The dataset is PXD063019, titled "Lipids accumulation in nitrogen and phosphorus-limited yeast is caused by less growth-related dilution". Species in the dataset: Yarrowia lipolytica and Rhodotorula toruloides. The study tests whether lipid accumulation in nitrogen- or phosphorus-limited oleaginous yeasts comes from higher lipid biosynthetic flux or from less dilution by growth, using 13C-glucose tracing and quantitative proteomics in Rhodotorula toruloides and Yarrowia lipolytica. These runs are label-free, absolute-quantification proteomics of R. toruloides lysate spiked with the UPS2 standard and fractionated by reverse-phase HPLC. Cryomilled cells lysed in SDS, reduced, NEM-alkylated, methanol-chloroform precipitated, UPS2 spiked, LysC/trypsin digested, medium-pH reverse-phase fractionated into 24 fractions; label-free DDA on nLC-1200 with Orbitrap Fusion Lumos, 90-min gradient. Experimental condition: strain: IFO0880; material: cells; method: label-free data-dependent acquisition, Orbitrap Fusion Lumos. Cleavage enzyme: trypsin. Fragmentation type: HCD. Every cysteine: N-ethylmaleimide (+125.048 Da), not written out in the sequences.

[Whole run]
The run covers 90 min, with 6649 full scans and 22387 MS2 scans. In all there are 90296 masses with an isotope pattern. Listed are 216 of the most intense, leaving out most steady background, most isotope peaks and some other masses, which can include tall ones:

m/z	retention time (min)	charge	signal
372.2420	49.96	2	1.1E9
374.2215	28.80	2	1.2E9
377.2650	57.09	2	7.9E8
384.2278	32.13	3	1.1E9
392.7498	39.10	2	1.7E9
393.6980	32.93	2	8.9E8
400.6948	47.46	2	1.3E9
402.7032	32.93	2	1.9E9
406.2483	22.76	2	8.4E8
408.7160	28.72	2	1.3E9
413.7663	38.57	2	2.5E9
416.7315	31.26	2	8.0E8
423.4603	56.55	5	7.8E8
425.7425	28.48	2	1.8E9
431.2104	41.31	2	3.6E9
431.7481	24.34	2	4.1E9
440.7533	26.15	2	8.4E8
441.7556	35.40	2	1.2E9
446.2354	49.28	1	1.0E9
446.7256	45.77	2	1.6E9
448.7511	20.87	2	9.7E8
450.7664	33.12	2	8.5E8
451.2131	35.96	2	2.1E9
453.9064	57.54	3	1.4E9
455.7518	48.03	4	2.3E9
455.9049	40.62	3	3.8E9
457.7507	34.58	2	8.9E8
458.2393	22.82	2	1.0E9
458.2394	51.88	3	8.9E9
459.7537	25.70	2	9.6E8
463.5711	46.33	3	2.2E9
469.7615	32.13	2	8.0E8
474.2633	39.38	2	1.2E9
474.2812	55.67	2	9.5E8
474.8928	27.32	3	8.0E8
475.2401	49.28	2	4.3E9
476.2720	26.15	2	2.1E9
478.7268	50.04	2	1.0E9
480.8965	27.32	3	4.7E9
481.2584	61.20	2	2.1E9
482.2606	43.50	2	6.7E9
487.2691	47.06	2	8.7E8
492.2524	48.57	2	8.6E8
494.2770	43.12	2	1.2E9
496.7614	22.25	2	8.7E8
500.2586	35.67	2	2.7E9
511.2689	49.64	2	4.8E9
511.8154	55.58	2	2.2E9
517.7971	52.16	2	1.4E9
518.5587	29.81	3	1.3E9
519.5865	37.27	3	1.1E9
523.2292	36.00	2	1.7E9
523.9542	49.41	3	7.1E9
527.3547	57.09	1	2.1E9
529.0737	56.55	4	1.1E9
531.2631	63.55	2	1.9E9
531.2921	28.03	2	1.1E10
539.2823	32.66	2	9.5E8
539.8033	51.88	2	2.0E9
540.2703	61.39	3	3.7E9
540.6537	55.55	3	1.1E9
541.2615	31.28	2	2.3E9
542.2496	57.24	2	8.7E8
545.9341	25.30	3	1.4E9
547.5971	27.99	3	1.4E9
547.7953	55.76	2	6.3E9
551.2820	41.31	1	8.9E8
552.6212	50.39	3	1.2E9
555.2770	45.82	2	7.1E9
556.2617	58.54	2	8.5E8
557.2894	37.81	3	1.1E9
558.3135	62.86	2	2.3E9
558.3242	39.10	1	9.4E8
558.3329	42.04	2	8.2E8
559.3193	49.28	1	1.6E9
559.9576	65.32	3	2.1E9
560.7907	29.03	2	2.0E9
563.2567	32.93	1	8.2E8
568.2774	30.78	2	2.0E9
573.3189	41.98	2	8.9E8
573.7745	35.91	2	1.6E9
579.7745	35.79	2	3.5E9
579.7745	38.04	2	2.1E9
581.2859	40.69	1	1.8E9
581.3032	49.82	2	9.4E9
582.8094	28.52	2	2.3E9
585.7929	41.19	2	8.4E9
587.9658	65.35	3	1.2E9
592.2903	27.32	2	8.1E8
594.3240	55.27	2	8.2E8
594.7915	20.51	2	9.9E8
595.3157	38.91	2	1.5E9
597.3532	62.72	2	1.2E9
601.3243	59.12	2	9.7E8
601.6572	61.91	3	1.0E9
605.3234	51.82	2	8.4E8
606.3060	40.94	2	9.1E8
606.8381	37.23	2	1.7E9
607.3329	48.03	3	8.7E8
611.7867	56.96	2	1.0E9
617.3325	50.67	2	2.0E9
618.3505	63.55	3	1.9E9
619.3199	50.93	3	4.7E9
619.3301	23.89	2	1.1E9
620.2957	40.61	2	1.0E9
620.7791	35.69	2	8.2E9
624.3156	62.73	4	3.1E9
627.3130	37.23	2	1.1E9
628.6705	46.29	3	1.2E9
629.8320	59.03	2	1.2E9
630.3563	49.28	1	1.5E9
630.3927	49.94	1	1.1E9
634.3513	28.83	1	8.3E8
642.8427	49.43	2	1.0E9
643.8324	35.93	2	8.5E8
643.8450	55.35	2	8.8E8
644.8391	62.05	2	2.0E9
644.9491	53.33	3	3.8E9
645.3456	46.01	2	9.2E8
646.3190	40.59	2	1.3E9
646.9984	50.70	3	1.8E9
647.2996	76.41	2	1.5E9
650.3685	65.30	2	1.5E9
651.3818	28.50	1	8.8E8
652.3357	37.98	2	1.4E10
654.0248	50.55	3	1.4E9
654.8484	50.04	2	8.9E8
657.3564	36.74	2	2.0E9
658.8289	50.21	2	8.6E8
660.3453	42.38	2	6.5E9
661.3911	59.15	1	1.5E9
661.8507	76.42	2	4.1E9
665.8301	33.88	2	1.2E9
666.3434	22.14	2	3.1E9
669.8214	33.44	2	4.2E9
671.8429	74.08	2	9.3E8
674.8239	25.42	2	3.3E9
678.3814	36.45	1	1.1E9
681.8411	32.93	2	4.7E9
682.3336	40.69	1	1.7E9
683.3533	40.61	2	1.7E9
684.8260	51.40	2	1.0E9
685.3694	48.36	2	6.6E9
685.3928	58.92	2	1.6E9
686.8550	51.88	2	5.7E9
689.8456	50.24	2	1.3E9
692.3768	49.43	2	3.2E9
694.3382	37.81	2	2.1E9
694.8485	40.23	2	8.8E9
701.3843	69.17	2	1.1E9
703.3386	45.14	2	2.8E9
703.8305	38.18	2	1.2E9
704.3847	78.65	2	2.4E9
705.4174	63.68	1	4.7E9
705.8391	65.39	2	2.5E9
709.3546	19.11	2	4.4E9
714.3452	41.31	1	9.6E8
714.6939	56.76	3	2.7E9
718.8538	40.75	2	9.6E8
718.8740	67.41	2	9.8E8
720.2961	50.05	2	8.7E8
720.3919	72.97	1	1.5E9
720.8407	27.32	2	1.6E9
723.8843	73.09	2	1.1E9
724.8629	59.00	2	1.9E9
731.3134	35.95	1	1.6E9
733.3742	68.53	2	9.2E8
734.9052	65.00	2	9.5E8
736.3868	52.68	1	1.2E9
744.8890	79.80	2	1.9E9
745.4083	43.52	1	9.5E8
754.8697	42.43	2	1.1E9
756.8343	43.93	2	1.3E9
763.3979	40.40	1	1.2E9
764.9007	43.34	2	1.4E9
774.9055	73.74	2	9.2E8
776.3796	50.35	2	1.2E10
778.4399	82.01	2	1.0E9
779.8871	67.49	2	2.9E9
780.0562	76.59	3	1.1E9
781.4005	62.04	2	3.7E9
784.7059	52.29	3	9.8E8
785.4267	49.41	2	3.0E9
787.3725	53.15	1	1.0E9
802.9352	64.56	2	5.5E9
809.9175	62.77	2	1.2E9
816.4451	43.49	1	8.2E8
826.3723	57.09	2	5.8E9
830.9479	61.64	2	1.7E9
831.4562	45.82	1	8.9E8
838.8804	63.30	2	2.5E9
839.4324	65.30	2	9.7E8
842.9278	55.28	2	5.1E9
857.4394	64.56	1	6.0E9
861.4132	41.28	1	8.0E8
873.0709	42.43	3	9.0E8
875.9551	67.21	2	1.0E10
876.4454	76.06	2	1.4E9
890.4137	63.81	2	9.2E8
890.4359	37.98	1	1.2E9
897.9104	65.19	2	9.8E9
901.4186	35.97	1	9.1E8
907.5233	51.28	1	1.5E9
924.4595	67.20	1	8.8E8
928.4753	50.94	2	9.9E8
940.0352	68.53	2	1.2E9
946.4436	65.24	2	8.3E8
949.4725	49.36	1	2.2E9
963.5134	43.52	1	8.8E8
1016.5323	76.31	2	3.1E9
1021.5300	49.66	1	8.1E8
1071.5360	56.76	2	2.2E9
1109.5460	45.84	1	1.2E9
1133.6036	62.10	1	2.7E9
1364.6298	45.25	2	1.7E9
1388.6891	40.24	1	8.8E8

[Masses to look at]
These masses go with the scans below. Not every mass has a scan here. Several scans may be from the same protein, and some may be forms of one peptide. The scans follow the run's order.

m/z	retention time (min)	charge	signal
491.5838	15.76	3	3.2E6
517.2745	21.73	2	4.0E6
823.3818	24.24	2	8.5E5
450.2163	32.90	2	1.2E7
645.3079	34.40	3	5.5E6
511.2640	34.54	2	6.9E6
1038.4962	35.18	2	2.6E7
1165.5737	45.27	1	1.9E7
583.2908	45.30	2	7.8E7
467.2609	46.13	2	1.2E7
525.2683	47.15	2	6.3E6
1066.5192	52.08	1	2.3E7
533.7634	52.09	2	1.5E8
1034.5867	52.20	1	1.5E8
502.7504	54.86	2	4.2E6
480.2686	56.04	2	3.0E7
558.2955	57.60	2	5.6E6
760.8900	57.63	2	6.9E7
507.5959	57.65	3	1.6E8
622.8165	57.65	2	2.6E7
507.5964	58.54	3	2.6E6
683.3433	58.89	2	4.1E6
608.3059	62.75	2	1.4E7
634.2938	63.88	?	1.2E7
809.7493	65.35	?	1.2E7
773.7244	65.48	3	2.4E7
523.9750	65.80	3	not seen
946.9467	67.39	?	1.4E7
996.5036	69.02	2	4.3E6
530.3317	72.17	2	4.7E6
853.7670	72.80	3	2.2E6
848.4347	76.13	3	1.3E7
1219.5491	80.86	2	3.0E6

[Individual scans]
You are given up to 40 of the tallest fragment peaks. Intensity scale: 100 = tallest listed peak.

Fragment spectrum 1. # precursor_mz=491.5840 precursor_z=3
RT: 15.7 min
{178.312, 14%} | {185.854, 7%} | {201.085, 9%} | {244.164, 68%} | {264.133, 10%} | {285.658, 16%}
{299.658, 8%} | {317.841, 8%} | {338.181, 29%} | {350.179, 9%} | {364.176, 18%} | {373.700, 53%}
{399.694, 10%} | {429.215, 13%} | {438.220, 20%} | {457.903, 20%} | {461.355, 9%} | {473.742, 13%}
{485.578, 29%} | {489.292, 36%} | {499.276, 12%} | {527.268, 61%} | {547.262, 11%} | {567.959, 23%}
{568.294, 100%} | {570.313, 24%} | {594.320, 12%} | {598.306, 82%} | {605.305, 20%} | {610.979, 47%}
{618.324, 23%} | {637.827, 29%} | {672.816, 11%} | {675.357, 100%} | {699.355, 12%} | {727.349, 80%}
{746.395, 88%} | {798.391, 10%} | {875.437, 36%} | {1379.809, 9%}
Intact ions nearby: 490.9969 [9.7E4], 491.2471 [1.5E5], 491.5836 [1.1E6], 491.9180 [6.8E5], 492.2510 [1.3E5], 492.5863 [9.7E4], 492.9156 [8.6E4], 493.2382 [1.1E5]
Peptide: GRQGGAAEAGEWRK (confidence 0.90)
Annotated peaks: 201.085 int. AE, 264.133 b6^2, 299.658 b7^2, 338.181 y5^2, 364.176 b8^2, 373.700 y6^2, 399.694 b9^2, 429.215 y7-18^2, 438.220 y7^2, 473.742 y8^2, 485.578 prec-18^3, 489.292 y3, 499.276 a6, 527.268 b6, 570.313 a7, 598.306 b7, 675.357 y5, 699.355 y13-18^2, 727.349 b8, 746.395 y6, 798.391 b9, 875.437 y7

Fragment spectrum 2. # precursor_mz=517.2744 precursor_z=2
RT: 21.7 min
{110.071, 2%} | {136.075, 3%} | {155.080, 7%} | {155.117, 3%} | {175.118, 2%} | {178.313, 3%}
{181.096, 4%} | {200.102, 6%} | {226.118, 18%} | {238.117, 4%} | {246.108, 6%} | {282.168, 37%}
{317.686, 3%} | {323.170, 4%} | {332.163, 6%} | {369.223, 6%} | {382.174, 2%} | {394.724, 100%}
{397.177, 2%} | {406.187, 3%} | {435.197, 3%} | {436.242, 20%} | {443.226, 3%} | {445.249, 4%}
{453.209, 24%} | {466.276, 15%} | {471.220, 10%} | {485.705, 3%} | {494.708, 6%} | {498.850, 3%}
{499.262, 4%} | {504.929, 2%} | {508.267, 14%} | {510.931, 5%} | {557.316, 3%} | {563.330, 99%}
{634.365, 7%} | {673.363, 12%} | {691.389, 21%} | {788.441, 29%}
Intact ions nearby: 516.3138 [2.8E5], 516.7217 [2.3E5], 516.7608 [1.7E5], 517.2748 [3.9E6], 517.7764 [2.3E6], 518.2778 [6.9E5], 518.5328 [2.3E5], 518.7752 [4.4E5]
Peptide: SGTPGAPPPPR (confidence 0.99)
Annotated peaks: 155.080 int. PG, 175.118 y1, 226.118 int. PGA, 246.108 b3, 282.168 y5^2, 317.686 y6^2, 323.170 int. PGAP, 369.223 y3, 382.174 b5-18, 394.724 y8^2, 436.242 y9-18^2, 443.226 a6, 445.249 y9^2, 453.209 b6-18, 466.276 y4, 471.220 b6, 508.267 prec-18^2, 563.330 y5, 634.365 y6, 691.389 y7, 788.441 y8

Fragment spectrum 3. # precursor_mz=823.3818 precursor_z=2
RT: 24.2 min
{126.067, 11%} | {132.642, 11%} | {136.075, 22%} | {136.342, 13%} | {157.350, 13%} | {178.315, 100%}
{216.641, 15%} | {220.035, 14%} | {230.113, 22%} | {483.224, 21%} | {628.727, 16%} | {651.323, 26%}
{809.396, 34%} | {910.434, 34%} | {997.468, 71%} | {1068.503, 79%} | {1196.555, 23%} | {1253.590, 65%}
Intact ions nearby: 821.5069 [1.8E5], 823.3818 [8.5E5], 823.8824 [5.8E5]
Peptide: TGAYGQASTSAYGQQR (confidence 0.99)
Annotated peaks: 136.075 Y immonium, 230.113 b3, 651.323 y5, 809.396 y7, 910.434 y8, 997.468 y9, 1068.503 y10, 1196.555 y11, 1253.590 y12

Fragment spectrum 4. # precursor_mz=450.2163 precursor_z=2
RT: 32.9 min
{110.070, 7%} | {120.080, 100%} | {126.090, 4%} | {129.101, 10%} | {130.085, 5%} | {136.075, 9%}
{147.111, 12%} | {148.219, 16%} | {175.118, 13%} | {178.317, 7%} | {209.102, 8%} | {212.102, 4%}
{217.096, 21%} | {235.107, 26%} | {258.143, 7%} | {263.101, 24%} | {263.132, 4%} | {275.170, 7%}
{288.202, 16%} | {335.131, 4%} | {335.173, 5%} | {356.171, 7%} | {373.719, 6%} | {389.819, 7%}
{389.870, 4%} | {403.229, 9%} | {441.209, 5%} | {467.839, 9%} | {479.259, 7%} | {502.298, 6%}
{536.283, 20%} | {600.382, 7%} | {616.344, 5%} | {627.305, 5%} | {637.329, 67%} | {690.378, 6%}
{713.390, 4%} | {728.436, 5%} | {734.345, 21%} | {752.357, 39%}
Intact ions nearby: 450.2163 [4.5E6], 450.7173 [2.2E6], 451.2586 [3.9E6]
Peptide: FDTGGFQK (confidence 0.99)
Annotated peaks: 120.080 F immonium, 129.101 y1-18, 130.085 y1-17, 147.111 y1, 235.107 a2, 258.143 y2-17, 263.101 b2, 275.170 y2, 441.209 prec-18^2, 479.259 y4, 536.283 y5, 637.329 y6, 734.345 y7-18, 752.357 y7

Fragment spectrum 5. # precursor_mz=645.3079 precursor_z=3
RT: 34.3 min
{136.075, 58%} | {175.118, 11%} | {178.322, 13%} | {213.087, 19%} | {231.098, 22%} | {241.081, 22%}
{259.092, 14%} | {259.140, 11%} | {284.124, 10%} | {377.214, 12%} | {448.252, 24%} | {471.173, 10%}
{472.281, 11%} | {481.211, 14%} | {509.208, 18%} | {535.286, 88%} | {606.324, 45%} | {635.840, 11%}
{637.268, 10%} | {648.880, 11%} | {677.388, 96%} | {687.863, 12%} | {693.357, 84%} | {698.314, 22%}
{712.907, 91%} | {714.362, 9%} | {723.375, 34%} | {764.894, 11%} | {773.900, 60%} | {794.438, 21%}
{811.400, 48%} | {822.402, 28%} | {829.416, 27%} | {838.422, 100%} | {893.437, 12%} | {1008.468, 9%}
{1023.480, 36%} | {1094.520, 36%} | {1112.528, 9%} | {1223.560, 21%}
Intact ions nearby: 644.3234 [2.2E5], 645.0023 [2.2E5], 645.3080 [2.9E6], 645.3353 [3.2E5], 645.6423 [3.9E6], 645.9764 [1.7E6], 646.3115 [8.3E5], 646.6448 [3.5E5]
Peptide: EEETARLPDAESASATTR (confidence 0.99)
Annotated peaks: 175.118 y1, 213.087 int. PD, 231.098 a2, 241.081 b2-18, 259.092 b2, 259.140 y2-17, 284.124 int. PDA, 377.214 y3, 448.252 y4, 471.173 b4-18, 535.286 y5, 606.324 y6, 687.863 y13^2, 693.357 y7, 698.314 b6-18, 714.362 y14-18^2, 723.375 y14^2, 764.894 y15-18^2, 773.900 y15^2, 811.400 b7-18, 822.402 y8, 829.416 b7, 838.422 y16^2, 893.437 y9, 1008.468 y10, 1023.480 b9-18, 1094.520 b10-18, 1112.528 b10, 1223.560 b11-18

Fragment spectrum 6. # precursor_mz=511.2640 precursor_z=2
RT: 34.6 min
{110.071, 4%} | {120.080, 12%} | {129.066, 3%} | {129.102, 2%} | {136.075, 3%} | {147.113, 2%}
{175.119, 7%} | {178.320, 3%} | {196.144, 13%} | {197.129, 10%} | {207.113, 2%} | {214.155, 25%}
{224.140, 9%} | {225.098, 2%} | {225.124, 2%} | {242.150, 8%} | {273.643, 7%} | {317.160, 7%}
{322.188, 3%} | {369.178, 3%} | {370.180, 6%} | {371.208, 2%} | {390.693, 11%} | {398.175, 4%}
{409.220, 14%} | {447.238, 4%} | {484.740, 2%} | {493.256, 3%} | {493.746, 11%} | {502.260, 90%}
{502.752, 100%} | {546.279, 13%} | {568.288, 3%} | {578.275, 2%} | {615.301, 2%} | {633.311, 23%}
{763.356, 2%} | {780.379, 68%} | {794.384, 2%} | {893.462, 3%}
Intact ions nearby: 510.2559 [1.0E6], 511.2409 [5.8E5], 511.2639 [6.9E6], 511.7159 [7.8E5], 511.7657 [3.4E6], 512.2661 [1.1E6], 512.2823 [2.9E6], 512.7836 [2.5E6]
Peptide: QIFSHSFR (confidence 0.99)
Annotated peaks: 110.071 H immonium, 120.080 F immonium, 175.119 y1, 214.155 a2, 224.140 b2-18, 225.098 int. SH, 225.124 b2-17, 242.150 b2, 273.643 y4^2, 317.160 y5^2, 322.188 y2, 371.208 b3-18, 390.693 y6^2, 409.220 y3, 447.238 y7^2, 502.260 prec-18^2, 502.752 prec-17^2, 546.279 y4, 615.301 y5-18, 633.311 y5, 763.356 y6-17, 780.379 y6, 893.462 y7

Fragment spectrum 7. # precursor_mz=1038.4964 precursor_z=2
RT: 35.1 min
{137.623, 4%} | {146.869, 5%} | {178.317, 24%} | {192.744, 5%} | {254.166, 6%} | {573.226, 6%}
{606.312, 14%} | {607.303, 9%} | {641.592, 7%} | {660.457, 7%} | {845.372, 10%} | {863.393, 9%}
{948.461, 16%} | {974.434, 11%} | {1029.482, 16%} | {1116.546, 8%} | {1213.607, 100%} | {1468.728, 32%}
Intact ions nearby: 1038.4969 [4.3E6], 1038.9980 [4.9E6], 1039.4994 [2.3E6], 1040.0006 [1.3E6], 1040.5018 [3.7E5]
Peptide: QFASSSPSAPPAGPSTPTSSSK (confidence 0.60); none of these (confidence 0.40)
Annotated peaks: 606.312 y6, 607.303 y13^2, 845.372 b9-18, 863.393 b9, 948.461 y10, 1029.482 prec-18^2, 1116.546 y12, 1213.607 y13, 1468.728 y16

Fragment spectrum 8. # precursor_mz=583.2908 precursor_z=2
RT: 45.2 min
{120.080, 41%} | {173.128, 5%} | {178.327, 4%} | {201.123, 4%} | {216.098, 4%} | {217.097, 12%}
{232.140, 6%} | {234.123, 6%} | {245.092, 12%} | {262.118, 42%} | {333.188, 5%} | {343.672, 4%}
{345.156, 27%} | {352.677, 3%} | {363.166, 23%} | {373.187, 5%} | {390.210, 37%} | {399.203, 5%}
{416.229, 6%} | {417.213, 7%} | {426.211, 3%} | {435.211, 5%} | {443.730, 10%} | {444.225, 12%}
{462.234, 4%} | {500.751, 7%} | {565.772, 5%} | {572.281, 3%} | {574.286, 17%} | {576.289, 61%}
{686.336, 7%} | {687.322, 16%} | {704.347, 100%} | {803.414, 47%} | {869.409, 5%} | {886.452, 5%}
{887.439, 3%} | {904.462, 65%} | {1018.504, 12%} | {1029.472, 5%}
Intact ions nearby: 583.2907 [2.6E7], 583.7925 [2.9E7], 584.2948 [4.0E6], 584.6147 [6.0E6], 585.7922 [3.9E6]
Peptide: FNTVQWGTGR (confidence 0.99)
Annotated peaks: 120.080 F immonium, 173.128 int. TV-28, 201.123 int. TV, 216.098 int. NT, 232.140 y2, 234.123 a2, 245.092 b2-17, 262.118 b2, 333.188 y3, 343.672 y6-18^2, 345.156 b3-18, 352.677 y6^2, 363.166 b3, 373.187 y4-17, 390.210 y4, 443.730 y8-18^2, 444.225 b4-18, 462.234 b4, 500.751 y9-18^2, 572.281 b5-18, 574.286 prec-18^2, 576.289 y5, 686.336 y6-18, 687.322 y6-17, 704.347 y6, 803.414 y7, 886.452 y8-18, 887.439 y8-17, 904.462 y8, 1018.504 y9

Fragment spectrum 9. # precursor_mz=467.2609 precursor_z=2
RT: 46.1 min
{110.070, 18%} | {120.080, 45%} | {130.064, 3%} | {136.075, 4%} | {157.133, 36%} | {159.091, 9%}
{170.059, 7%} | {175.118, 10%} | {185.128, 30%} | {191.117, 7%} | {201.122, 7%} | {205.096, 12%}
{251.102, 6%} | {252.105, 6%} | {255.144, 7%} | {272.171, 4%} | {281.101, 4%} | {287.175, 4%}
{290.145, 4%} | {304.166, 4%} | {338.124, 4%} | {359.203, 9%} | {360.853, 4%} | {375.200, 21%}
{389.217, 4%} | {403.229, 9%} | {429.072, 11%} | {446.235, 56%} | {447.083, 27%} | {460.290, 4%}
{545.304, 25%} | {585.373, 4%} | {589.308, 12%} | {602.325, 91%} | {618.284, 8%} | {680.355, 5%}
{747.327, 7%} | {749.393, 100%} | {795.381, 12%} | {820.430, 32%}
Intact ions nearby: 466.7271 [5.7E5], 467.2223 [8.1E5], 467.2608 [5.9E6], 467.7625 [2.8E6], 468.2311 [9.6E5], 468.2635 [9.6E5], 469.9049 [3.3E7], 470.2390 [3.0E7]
Peptide: LAFGVSSPR (confidence 0.99)
Annotated peaks: 120.080 F immonium, 157.133 a2, 175.118 y1, 185.128 b2, 205.096 int. FG, 255.144 y2-17, 272.171 y2, 304.166 int. FGV, 359.203 y3, 375.200 y7^2, 389.217 b4, 446.235 y4, 545.304 y5, 602.325 y6, 749.393 y7, 820.430 y8

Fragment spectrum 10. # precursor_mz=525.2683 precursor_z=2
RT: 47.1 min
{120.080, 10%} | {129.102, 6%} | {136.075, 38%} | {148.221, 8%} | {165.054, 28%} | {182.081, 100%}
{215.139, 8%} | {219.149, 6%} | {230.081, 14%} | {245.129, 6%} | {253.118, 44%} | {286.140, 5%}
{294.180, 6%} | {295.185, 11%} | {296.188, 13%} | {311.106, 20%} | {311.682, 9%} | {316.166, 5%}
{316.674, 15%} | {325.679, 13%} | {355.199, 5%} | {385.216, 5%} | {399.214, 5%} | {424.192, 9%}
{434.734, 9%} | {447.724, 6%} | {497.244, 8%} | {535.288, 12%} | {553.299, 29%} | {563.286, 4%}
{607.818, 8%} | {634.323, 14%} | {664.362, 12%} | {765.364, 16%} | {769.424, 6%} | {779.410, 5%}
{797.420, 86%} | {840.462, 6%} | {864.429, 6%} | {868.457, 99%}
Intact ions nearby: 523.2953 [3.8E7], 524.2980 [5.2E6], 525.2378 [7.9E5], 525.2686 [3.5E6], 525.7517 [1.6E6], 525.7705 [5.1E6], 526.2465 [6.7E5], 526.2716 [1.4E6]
Peptide: KPEPTPFAY (confidence 0.98)
Annotated peaks: 120.080 F immonium, 136.075 Y immonium, 182.081 y1, 245.129 int. PF, 253.118 y2, 316.166 int. PFA, 316.674 b6-18^2, 325.679 b6^2, 355.199 b3, 399.214 b7^2, 434.734 b8^2, 497.244 y4, 535.288 b5-18, 553.299 b5, 769.424 a7, 779.410 b7-18, 797.420 b7, 840.462 a8, 868.457 b8

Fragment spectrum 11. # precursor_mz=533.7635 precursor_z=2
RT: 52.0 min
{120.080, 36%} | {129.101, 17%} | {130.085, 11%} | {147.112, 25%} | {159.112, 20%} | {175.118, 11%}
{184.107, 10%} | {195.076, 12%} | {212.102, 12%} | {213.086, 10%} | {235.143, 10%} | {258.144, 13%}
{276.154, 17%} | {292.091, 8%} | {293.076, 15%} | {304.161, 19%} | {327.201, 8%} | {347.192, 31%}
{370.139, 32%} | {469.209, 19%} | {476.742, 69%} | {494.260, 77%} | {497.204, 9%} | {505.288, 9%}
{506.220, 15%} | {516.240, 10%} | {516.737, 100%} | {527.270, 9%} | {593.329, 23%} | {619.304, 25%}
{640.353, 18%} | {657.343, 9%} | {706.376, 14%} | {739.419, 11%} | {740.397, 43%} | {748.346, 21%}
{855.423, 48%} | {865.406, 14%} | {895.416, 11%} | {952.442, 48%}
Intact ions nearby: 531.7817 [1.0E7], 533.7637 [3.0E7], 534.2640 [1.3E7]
Peptide: NPDFVFAEK (confidence 0.99)
Annotated peaks: 120.080 F immonium, 129.101 y1-18, 130.085 y1-17, 147.112 y1, 184.107 a2, 195.076 b2-17, 212.102 b2, 213.086 int. PD, 258.144 y2-18, 276.154 y2, 347.192 y3, 476.742 y8^2, 494.260 y4, 593.329 y5, 740.397 y6, 855.423 y7

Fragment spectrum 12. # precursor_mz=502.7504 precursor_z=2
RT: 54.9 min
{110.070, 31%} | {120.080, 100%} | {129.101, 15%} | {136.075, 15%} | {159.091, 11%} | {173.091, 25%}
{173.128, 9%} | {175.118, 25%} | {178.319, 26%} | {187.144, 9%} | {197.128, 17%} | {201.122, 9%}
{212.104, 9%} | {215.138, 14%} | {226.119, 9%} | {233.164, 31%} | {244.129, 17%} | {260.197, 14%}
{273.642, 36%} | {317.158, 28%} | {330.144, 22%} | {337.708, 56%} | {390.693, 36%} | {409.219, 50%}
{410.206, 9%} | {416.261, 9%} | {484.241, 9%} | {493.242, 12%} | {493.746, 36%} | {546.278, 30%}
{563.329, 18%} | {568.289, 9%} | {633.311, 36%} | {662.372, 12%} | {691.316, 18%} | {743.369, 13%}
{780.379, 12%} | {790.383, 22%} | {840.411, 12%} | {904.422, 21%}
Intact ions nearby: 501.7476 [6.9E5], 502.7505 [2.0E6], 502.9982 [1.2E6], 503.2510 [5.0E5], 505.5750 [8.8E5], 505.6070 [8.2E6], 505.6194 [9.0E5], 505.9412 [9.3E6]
Against scan 6, the neutral mass is about 17.03 Da lighter. The peaks in common include that scan's y1, y3, y4, y4^2, y5, y5^2, y6 and y6^2.
Peptide: [Gln->pyro-Glu]-QIFSHSFR (confidence 0.98)
Annotated peaks: 110.070 H immonium, 120.080 F immonium, 175.118 y1, 197.128 a2, 273.642 y4^2, 317.158 y5^2, 390.693 y6^2, 409.219 y3, 493.746 prec-18^2, 546.278 y4, 633.311 y5, 780.379 y6

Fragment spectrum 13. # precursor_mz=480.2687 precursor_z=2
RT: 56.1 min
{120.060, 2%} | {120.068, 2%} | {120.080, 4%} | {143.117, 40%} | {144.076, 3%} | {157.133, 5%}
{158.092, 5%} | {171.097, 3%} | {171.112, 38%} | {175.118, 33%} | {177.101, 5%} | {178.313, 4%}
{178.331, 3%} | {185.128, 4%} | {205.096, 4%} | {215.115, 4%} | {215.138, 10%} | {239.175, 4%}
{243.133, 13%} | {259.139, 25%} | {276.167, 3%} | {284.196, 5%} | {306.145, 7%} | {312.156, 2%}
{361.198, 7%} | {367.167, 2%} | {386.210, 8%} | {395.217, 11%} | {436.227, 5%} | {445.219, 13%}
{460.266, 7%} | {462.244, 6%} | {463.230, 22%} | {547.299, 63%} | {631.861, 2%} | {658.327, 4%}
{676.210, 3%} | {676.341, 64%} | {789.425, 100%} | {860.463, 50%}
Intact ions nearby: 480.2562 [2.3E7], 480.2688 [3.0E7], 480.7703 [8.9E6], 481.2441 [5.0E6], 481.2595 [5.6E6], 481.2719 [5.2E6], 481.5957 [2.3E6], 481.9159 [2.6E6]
Peptide: VALESVWR (confidence 0.99)
Annotated peaks: 143.117 a2, 157.133 int. AL-28, 158.092 y1-17, 171.112 b2, 175.118 y1, 185.128 int. AL, 215.138 int. LE-28, 243.133 int. LE, 284.196 b3, 361.198 y2, 386.210 y6-18^2, 395.217 y6^2, 460.266 y3, 547.299 y4, 658.327 y5-18, 676.341 y5, 789.425 y6, 860.463 y7

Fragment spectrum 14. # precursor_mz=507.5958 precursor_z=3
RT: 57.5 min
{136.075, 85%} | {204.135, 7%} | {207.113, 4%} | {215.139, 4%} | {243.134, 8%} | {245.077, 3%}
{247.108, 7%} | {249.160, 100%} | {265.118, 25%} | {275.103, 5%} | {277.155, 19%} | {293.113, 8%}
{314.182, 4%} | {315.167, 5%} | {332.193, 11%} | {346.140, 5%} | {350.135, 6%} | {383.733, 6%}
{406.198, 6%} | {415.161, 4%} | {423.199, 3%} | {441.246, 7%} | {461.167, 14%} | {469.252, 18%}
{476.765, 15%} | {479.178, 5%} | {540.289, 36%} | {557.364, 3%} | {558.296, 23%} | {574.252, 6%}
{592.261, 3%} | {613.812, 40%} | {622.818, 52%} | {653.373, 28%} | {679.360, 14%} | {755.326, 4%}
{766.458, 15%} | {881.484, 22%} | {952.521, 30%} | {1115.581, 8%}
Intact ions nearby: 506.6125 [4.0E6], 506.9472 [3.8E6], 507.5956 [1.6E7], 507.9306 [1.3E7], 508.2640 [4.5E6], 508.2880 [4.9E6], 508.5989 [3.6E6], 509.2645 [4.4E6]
Peptide: YIEYADLLAHQGK (confidence 0.99)
Annotated peaks: 136.075 Y immonium, 204.135 y2, 215.139 int. IE-28, 243.134 int. IE, 249.160 a2, 265.118 int. EY-28, 275.103 int. EY-18, 277.155 b2, 293.113 int. EY, 314.182 y3-18, 315.167 y3-17, 332.193 y3, 350.135 int. YAD, 383.733 y7^2, 406.198 b3, 441.246 y8^2, 469.252 y4, 476.765 y9^2, 479.178 int. EYAD, 540.289 y5, 558.296 y10^2, 613.812 y11-18^2, 622.818 y11^2, 653.373 y6, 679.360 y12^2, 755.326 b6, 766.458 y7, 881.484 y8, 952.521 y9, 1115.581 y10

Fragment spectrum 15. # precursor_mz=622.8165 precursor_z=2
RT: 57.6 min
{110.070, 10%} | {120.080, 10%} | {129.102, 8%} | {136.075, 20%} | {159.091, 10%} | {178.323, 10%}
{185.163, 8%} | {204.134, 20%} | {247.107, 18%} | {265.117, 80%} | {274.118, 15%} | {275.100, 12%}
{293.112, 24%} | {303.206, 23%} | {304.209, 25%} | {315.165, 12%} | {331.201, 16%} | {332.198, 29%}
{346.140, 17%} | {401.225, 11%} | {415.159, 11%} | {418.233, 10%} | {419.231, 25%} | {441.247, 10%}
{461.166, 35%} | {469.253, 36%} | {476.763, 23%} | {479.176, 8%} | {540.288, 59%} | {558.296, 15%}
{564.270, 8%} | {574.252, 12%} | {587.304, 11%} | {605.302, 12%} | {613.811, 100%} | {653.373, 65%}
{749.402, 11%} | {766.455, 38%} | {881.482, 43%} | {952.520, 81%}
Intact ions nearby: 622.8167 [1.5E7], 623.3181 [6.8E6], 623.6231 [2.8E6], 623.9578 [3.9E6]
Relative to scan 14, the neutral mass is about 276.15 Da lighter. The two peak together, so the shorter may have broken off the longer in the ion source. Shared peaks include that scan's y5, y6, y7, y8, y8^2, y9, y9^2 and y10^2. Shifted by that mass: scan 14's b6 to 479.176 (b4 here).
Peptide: EYADLLAHQGK (confidence 0.99)
Annotated peaks: 110.070 H immonium, 129.102 y1-18, 136.075 Y immonium, 204.134 y2, 265.117 a2, 275.100 b2-18, 293.112 b2, 315.165 y3-17, 346.140 b3-18, 441.247 y8^2, 461.166 b4-18, 469.253 y4, 476.763 y9^2, 479.176 b4, 540.288 y5, 558.296 y10^2, 574.252 b5-18, 613.811 prec-18^2, 653.373 y6, 766.455 y7, 881.482 y8, 952.520 y9

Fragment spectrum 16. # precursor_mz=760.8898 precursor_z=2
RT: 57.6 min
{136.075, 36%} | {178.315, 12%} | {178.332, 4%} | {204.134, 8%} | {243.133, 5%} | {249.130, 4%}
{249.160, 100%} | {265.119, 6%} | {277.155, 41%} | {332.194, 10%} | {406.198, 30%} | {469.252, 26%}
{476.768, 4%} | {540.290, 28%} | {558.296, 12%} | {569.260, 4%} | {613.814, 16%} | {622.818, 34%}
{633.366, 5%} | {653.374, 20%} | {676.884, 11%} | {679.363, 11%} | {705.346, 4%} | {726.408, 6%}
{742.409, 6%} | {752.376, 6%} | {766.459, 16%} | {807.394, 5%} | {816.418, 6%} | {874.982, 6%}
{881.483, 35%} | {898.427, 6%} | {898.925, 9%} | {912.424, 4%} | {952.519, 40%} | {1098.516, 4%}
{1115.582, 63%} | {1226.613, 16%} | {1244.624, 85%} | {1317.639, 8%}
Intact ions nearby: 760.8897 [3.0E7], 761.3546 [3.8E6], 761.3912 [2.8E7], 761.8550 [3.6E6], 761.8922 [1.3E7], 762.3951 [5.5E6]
Same neutral mass as scan 14, in a different charge state and at about the same time. The peaks in common include scan 14's y7, y8, y9, y9^2, y10, y10^2, y11^2 and y12^2.
Peptide: YIEYADLLAHQGK (confidence 0.99)
Annotated peaks: 136.075 Y immonium, 204.134 y2, 243.133 int. IE, 249.160 a2, 277.155 b2, 332.194 y3, 406.198 b3, 469.252 y4, 476.768 y9^2, 540.290 y5, 558.296 y10^2, 569.260 b4, 613.814 y11-18^2, 622.818 y11^2, 653.374 y6, 679.363 y12^2, 752.376 prec-17^2, 766.459 y7, 881.483 y8, 952.519 y9, 1115.582 y10, 1226.613 y11-18, 1244.624 y11, 1317.639 b11

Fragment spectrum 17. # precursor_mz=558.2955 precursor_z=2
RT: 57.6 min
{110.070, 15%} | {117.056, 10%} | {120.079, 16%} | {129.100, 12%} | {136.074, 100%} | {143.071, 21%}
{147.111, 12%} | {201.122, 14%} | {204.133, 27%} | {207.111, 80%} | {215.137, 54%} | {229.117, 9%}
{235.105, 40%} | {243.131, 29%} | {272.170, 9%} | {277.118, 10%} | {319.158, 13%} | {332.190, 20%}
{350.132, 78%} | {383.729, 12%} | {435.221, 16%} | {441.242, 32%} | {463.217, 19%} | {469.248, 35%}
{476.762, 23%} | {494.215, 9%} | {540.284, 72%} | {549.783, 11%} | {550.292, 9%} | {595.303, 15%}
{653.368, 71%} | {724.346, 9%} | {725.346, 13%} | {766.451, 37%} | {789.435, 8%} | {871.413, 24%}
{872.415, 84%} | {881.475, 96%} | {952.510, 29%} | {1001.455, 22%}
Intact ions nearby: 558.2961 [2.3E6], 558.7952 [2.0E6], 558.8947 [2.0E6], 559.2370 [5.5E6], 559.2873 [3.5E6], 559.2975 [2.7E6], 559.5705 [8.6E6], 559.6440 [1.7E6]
Compared with scan 15, the neutral mass is about 129.04 Da lighter. Recurring here: scan 15's y4, y5, y6, y7, y8, y8^2, y9 and y9^2. Moved by the same mass: that scan's b4 to 350.132 (b3 here).
Peptide: YADLLAHQGK (confidence 0.99)
Annotated peaks: 110.070 H immonium, 129.100 y1-18, 136.074 Y immonium, 147.111 y1, 201.122 int. DL-28, 204.133 y2, 207.111 a2, 229.117 int. DL, 235.105 b2, 332.190 y3, 350.132 b3, 383.729 y7^2, 435.221 a4, 441.242 y8^2, 463.217 b4, 469.248 y4, 476.762 y9^2, 540.284 y5, 549.783 prec-17^2, 653.368 y6, 766.451 y7, 881.475 y8, 952.510 y9

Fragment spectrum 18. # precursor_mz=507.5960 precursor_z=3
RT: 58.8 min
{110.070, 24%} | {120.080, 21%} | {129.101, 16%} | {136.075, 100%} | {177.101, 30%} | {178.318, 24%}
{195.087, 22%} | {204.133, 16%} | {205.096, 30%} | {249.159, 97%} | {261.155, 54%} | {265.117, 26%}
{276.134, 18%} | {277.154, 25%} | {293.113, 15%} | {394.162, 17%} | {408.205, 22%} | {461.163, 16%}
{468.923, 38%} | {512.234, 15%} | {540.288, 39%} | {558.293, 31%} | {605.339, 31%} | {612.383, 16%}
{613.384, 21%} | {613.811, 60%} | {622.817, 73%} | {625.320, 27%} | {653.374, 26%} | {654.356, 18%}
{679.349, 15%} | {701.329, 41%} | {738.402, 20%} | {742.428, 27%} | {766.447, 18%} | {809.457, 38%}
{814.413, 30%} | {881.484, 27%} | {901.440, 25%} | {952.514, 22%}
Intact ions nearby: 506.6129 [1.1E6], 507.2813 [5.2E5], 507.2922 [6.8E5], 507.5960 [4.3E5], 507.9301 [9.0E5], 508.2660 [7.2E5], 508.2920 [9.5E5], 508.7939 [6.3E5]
The same precursor as scan 14. Shared peaks include scan 14's y5, y6, y7, y8, y9, y10^2, y11^2 and y12^2.
Peptide: YIEYADLLAHQGK (confidence 0.99)
Annotated peaks: 110.070 H immonium, 129.101 y1-18, 136.075 Y immonium, 204.133 y2, 249.159 a2, 265.117 int. EY-28, 277.154 b2, 293.113 int. EY, 540.288 y5, 558.293 y10^2, 613.811 y11-18^2, 622.817 y11^2, 653.374 y6, 679.349 y12^2, 766.447 y7, 881.484 y8, 952.514 y9

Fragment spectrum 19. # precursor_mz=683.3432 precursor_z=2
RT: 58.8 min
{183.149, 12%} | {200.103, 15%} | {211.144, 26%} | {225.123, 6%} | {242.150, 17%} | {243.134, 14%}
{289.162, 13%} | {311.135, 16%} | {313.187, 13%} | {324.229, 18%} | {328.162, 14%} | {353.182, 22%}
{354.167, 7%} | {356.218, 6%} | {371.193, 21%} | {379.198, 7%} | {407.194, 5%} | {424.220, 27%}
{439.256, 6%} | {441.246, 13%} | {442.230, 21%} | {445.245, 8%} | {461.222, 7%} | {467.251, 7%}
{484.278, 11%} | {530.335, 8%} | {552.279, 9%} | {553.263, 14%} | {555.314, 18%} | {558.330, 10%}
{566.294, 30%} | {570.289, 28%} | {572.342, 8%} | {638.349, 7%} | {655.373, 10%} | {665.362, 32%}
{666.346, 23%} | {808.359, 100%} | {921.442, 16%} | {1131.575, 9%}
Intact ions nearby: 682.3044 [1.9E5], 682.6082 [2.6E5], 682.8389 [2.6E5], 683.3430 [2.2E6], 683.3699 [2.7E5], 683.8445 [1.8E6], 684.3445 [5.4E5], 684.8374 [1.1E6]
Peptide: YAPLLPSYGDGGR (confidence 0.90)
Annotated peaks: 289.162 y3, 324.229 int. PLL, 445.245 b4, 461.222 y9^2, 530.335 a5, 558.330 b5, 566.294 y11^2, 808.359 y8, 921.442 y9, 1131.575 y11

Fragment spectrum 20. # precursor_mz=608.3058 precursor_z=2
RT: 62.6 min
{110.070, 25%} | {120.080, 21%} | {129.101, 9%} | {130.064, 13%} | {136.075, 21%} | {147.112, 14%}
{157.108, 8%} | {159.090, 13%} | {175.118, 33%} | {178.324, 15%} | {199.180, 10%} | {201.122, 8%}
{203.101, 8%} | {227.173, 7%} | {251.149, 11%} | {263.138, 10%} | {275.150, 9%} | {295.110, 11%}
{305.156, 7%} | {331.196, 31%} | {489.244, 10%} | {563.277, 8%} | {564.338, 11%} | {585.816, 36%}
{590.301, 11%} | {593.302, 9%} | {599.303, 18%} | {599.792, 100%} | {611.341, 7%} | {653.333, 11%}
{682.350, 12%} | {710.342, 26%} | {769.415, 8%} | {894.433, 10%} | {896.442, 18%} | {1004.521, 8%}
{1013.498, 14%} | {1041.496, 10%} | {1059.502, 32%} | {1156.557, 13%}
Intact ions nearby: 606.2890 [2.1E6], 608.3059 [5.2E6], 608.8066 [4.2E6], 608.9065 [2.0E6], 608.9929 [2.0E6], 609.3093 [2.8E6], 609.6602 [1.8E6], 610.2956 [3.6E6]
Peptide: RYWGFPSFR (confidence 0.99)
Annotated peaks: 120.080 F immonium, 136.075 Y immonium, 157.108 y1-18, 159.090 W immonium, 175.118 y1, 305.156 y2-17, 489.244 y4-17, 563.277 b4, 599.303 prec-18^2, 599.792 prec-17^2, 653.333 y5, 682.350 a5, 710.342 b5, 894.433 b7, 896.442 y7, 1013.498 a8, 1041.496 b8, 1059.502 y8

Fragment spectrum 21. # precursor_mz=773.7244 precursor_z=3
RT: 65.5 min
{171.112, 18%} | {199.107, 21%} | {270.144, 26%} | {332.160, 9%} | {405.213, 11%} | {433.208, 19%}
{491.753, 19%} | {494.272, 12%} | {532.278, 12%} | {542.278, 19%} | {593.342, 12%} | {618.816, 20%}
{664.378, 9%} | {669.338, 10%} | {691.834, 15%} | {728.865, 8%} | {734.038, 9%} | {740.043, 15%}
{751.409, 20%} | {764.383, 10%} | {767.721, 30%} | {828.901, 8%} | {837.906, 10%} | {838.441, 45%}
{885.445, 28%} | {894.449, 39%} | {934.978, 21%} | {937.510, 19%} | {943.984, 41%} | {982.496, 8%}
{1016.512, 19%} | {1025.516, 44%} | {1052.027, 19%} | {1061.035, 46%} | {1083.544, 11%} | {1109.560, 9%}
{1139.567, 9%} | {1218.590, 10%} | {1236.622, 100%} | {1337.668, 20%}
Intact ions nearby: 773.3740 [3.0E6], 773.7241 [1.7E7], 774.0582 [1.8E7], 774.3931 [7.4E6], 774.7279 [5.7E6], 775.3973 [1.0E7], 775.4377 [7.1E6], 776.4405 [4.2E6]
Peptide: TPAYVLEAHTPSDVSSAVTFAR (confidence 0.99)
Annotated peaks: 171.112 a2, 199.107 b2, 270.144 b3, 332.160 int. PAY, 405.213 a4, 433.208 b4, 491.753 b9^2, 494.272 y4, 532.278 b5, 542.278 b10^2, 593.342 y5, 618.816 y12^2, 664.378 y6, 669.338 y13^2, 691.834 b13^2, 728.865 y14-18^2, 740.043 y21^3, 751.409 y7, 764.383 y15-18^2, 767.721 prec-18^3, 828.901 y16-18^2, 837.906 y16^2, 838.441 y8, 885.445 y17-18^2, 894.449 y17^2, 934.978 y18-18^2, 937.510 y9, 943.984 y18^2, 982.496 b9, 1016.512 y19-18^2, 1025.516 y19^2, 1052.027 y20-18^2, 1061.035 y20^2, 1083.544 b10, 1109.560 y21^2, 1139.567 y11, 1236.622 y12, 1337.668 y13

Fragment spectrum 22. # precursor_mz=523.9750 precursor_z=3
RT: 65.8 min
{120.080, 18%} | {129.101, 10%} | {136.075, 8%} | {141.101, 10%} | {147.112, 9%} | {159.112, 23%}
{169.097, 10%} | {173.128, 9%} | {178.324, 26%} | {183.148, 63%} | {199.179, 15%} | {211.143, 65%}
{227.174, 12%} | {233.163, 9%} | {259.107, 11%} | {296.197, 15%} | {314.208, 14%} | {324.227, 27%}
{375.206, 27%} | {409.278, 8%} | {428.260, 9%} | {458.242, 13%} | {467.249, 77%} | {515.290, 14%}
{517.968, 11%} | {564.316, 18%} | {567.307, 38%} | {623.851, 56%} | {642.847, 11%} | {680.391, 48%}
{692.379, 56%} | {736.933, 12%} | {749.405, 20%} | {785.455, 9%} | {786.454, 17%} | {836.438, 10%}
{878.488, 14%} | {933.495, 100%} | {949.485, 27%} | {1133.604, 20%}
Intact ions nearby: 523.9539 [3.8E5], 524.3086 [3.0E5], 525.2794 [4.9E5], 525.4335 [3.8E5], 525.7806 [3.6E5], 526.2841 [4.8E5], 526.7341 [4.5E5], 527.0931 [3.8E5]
Peptide: PLILSLPSPHSGPVR (confidence 0.99)
Annotated peaks: 183.148 a2, 199.179 int. LI-28, 211.143 b2, 227.174 int. LI, 296.197 int. ILS-18, 314.208 int. ILS, 324.227 b3, 375.206 y7^2, 428.260 y4, 458.242 y9-18^2, 467.249 y9^2, 515.290 y5, 517.968 prec-18^3, 567.307 y11^2, 623.851 y12^2, 680.391 y13^2, 736.933 y14^2, 749.405 y7, 785.455 prec^2, 836.438 y8, 933.495 y9, 1133.604 y11

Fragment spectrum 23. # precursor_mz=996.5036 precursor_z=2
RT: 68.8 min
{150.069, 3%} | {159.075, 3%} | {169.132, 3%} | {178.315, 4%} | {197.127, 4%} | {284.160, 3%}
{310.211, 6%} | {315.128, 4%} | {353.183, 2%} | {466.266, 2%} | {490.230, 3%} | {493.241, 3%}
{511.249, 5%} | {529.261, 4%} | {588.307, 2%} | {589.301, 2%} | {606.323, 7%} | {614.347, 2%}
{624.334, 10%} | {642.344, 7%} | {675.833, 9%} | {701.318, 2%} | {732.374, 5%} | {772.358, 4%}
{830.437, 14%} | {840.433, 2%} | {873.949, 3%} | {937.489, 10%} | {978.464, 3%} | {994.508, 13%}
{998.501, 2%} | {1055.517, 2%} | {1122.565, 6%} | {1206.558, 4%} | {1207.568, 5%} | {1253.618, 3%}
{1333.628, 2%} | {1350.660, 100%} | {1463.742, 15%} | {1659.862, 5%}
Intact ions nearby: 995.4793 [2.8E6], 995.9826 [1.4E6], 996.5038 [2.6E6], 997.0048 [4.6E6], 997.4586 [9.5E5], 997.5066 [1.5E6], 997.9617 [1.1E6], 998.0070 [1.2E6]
Peptide: SASSPVLPMQGPPPRPTSW (confidence 0.99)
Annotated peaks: 159.075 b2, 169.132 int. PV-28, 197.127 int. PV, 284.160 int. SPV, 310.211 int. PVL, 315.128 b4-18, 490.230 y4, 511.249 b6-18, 529.261 b6, 614.347 a7, 624.334 b7-18, 642.344 b7, 675.833 y12^2, 732.374 y13^2, 830.437 y15^2, 840.433 y7, 873.949 y16^2, 937.489 y8, 994.508 y9, 998.501 b10, 1055.517 b11, 1122.565 y10, 1333.628 y12-17, 1350.660 y12, 1463.742 y13, 1659.862 y15

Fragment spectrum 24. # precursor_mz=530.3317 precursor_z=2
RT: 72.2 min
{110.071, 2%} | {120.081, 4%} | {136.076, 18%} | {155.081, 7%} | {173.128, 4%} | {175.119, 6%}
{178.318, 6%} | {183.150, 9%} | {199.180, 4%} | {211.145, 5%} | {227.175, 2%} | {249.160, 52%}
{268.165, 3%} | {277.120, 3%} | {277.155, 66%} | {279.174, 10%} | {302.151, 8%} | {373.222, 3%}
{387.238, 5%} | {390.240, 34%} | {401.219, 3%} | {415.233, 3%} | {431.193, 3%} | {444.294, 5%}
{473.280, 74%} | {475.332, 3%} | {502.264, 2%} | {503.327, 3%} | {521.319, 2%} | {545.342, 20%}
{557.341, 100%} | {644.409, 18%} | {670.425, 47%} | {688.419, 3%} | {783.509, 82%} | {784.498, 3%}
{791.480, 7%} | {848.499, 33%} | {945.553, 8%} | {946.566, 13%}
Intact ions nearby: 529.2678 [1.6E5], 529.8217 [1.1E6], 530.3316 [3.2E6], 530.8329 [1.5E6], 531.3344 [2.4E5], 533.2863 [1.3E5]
Peptide: LYILPTALR (confidence 0.99)
Annotated peaks: 136.076 Y immonium, 175.119 y1, 199.180 int. IL-28, 227.175 int. IL, 249.160 a2, 277.155 b2, 279.174 y5^2, 390.240 b3, 503.327 b4, 557.341 y5, 670.425 y6, 783.509 y7, 946.566 y8
Likely also present: LPGFVTGLVR (2+), giving 211.145 b2, 268.165 b3, 415.233 b4, 444.294 y4, 545.342 y5, 644.409 y6, 791.480 y7, 848.499 y8, 945.553 y9

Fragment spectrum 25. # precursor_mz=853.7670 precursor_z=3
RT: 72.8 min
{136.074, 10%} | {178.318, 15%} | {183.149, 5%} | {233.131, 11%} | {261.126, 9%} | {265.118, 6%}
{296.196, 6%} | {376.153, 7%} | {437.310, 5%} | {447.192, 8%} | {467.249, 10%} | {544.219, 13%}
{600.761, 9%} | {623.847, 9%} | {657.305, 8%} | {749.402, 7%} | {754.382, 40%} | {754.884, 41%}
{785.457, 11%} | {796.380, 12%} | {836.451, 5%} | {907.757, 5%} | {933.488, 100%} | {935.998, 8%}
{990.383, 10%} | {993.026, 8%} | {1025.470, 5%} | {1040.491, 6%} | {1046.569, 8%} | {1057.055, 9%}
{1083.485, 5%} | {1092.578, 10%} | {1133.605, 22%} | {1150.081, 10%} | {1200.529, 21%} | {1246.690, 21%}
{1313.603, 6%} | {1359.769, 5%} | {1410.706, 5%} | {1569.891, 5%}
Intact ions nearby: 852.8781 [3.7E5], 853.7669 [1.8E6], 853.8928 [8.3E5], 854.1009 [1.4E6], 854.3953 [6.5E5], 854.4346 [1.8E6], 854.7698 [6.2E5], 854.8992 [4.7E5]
Against scan 22, this peptide measures about 989.38 Da heavier. Recurring here: that scan's y7, y9, y9^2, y11 and y12^2. Moved by the same mass: scan 22's b2 to 1200.529 (b11 here), b3 to 1313.603 (b12 here).
Peptide: M[Oxidation]LDAQNGEDPLILSLPSPHSGPVR (confidence 0.99)
Annotated peaks: 233.131 a2, 261.126 b2, 376.153 b3, 437.310 int. PLIL, 447.192 b4, 467.249 y9^2, 623.847 y12^2, 749.402 y7, 785.457 y15^2, 933.488 y9, 935.998 y18^2, 990.383 b9, 993.026 y19^2, 1046.569 y10, 1057.055 y20^2, 1092.578 y21^2, 1133.605 y11, 1150.081 y22^2, 1200.529 b11, 1246.690 y12, 1313.603 b12, 1359.769 y13, 1569.891 y15

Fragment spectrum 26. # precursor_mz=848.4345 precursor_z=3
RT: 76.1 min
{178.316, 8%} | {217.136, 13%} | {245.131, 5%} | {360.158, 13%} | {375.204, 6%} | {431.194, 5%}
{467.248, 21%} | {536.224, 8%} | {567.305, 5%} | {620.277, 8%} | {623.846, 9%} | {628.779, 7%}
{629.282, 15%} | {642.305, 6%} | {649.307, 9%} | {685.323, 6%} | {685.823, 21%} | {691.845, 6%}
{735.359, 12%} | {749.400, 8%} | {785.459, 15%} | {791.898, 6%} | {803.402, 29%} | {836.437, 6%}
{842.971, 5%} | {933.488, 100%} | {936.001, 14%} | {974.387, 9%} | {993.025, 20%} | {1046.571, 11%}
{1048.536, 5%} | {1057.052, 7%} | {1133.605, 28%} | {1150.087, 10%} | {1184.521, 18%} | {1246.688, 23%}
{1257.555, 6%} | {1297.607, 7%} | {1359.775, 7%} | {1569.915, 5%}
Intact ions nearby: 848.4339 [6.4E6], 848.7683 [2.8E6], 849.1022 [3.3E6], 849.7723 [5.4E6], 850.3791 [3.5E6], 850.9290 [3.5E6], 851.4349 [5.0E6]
Relative to scan 25, this peptide measures about 16.00 Da lighter. The peaks in common include that scan's y12^2, y13, y15, y15^2, y18^2, y19^2, y20^2 and y22^2. Moved by the same mass: that scan's b2 to 245.131, b3 to 360.158, b4 to 431.194, b9 to 974.387, b11 to 1184.521.
Peptide: MLDAQNGEDPLILSLPSPHSGPVR (confidence 0.99)
Annotated peaks: 217.136 a2, 245.131 b2, 360.158 b3, 375.204 y7^2, 431.194 b4, 467.248 y9^2, 567.305 y11^2, 623.846 y12^2, 749.400 y7, 785.459 y15^2, 836.437 y8, 842.971 y16^2, 933.488 y9, 936.001 y18^2, 974.387 b9, 993.025 y19^2, 1046.571 y10, 1048.536 y20-17^2, 1057.052 y20^2, 1133.605 y11, 1150.087 y22^2, 1184.521 b11, 1246.688 y12, 1297.607 b12, 1359.775 y13, 1569.915 y15

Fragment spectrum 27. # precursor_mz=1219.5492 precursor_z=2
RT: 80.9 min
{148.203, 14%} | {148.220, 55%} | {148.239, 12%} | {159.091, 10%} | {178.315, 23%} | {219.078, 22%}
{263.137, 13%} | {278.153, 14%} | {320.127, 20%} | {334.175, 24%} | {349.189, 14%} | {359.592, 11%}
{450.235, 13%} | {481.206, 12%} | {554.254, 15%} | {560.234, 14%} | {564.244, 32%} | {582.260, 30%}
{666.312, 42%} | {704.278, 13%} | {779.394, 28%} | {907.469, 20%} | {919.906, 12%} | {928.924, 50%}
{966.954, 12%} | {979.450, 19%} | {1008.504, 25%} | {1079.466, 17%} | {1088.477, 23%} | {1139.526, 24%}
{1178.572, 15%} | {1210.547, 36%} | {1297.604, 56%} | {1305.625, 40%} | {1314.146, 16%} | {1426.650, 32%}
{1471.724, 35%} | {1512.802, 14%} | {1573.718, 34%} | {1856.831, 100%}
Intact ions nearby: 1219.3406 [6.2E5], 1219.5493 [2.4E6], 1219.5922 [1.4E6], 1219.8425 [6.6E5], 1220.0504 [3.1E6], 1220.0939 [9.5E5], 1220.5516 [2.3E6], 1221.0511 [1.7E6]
Peptide: YVAM[Oxidation]TPADFEGTMTQLSETAMK (confidence 0.99)
Annotated peaks: 219.078 int. AM[Oxidation], 263.137 b2, 278.153 y2, 320.127 int. AM[Oxidation]T, 334.175 b3, 349.189 y3, 450.235 y4, 481.206 b4, 560.234 int. PADFE, 564.244 b5-18, 582.260 b5, 666.312 y6, 779.394 y7, 907.469 y8, 919.906 y17-18^2, 928.924 y17^2, 979.450 y18^2, 1008.504 y9, 1079.466 y20-18^2, 1088.477 y20^2, 1139.526 y10, 1210.547 prec-18^2, 1297.604 y12, 1426.650 y13, 1573.718 y14, 1856.831 y17

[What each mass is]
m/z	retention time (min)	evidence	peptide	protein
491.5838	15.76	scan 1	GRQGGAAEAGEWRK	Protein transport protein SEC31 (A0A2T0AGX2)
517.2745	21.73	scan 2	SGTPGAPPPPR	Protein transport protein SEC31 (A0A2T0AGX2)
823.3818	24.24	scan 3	TGAYGQASTSAYGQQR	Protein transport protein SEC31 (A0A2T0AGX2)
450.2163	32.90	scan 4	FDTGGFQK	FGENESH: predicted gene_10.142 protein (A0A0K3CIG3)
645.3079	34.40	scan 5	EEETARLPDAESASATTR	Protein transport protein SEC31 (A0A2T0AGX2)
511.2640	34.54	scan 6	QIFSHSFR	FGENESH: predicted gene_2.420 protein (A0A0K3CA39)
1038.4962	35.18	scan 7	QFASSSPSAPPAGPSTPTSSSK (uncertain)	FGENESH: predicted gene_2.420 protein (A0A0K3CA39), if the peptide is right
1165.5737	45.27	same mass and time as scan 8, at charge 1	FNTVQWGTGR	Protein transport protein SEC31 (A0A2T0AGX2)
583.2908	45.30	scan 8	FNTVQWGTGR	Protein transport protein SEC31 (A0A2T0AGX2)
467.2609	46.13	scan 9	LAFGVSSPR	ATP-dependent DNA helicase (A0A2T0ADK1)
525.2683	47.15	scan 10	KPEPTPFAY	BY PROTMAP: gi|472586718|gb|EMS24237.1| FAD linked oxidase [Rhodosporidium toruloides NP11] gi|647398131|emb|CDR41758.1| RHTO0S06e05688g1_1 [Rhodosporidium toruloides] (A0A0K3CB30)
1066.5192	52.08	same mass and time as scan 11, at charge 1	NPDFVFAEK	FGENESH: predicted gene_10.142 protein (A0A0K3CIG3)
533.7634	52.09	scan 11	NPDFVFAEK	FGENESH: predicted gene_10.142 protein (A0A0K3CIG3)
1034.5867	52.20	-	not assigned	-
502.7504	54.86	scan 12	[Gln->pyro-Glu]-QIFSHSFR	FGENESH: predicted gene_2.420 protein (A0A0K3CA39)
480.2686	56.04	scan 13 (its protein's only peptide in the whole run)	VALESVWR	Methyltransferase type 11 (A0A2T0A711) (rests on one peptide)
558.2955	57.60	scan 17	YADLLAHQGK	Protein transport protein SEC31 (A0A2T0AGX2)
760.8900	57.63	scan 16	YIEYADLLAHQGK	Protein transport protein SEC31 (A0A2T0AGX2)
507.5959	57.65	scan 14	YIEYADLLAHQGK	Protein transport protein SEC31 (A0A2T0AGX2)
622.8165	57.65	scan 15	EYADLLAHQGK	Protein transport protein SEC31 (A0A2T0AGX2)
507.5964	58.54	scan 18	YIEYADLLAHQGK	Protein transport protein SEC31 (A0A2T0AGX2)
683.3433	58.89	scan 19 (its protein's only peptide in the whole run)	YAPLLPSYGDGGR	RHTO0S01e17018g1_1 (A0A061ALK2) (rests on one peptide)
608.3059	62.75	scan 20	RYWGFPSFR	ATP-dependent DNA helicase (A0A2T0ADK1)
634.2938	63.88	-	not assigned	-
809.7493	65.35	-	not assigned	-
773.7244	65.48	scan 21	TPAYVLEAHTPSDVSSAVTFAR	BY PROTMAP: gi|472586718|gb|EMS24237.1| FAD linked oxidase [Rhodosporidium toruloides NP11] gi|647398131|emb|CDR41758.1| RHTO0S06e05688g1_1 [Rhodosporidium toruloides] (A0A0K3CB30)
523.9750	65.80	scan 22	PLILSLPSPHSGPVR	Protein transport protein SEC31 (A0A2T0AGX2)
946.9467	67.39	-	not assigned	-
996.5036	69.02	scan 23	SASSPVLPMQGPPPRPTSW	FGENESH: predicted gene_2.420 protein (A0A0K3CA39)
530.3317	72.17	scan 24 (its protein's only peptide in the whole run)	LYILPTALR	FGENESH: predicted gene_7.461 protein (A0A0K3CI88) (rests on one peptide)
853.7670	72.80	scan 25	M[Oxidation]LDAQNGEDPLILSLPSPHSGPVR	Protein transport protein SEC31 (A0A2T0AGX2)
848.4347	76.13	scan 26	MLDAQNGEDPLILSLPSPHSGPVR	Protein transport protein SEC31 (A0A2T0AGX2)
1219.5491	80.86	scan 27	YVAM[Oxidation]TPADFEGTMTQLSETAMK	Protein transport protein SEC31 (A0A2T0AGX2)

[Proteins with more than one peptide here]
- Scans 1, 2, 3, 5, 8, 14, 15, 16, 17, 18, 22, 25, 26 and 27: 11 peptides of Protein transport protein SEC31 (AAT19DRAFT_12671, A0A2T0AGX2). These scans cover residues 66-75, 106-129, 823-836, 861-878, 933-945, 952-973, 1000-1015 and 1364-1374 of its 1681 residues.
- Scans 4 and 11: 2 peptides of FGENESH: predicted gene_10.142 protein (FGENESH: predicted gene_10.142, A0A0K3CIG3). These scans cover residues 159-166 and 183-191 of its 314 residues.
- Scans 6, 12 and 23: 2 peptides of FGENESH: predicted gene_2.420 protein (FGENESH: predicted gene_2.420, A0A0K3CA39). These scans cover residues 226-252 of its 861 residues. Scan 7 may belong here too.
- Scans 9 and 20: 2 peptides of ATP-dependent DNA helicase (AAT19DRAFT_13103, A0A2T0ADK1). These scans cover residues 104-112 and 707-715 of its 803 residues.
- Scans 10 and 21: 2 peptides of BY PROTMAP: gi|472586718|gb|EMS24237.1| FAD linked oxidase [Rhodosporidium toruloides NP11] gi|647398131|emb|CDR41758.1| RHTO0S06e05688g1_1 [Rhodosporidium toruloides] (FGENESH: predicted gene_3.410, A0A0K3CB30). These scans cover residues 108-129 and 344-352 of its 567 residues.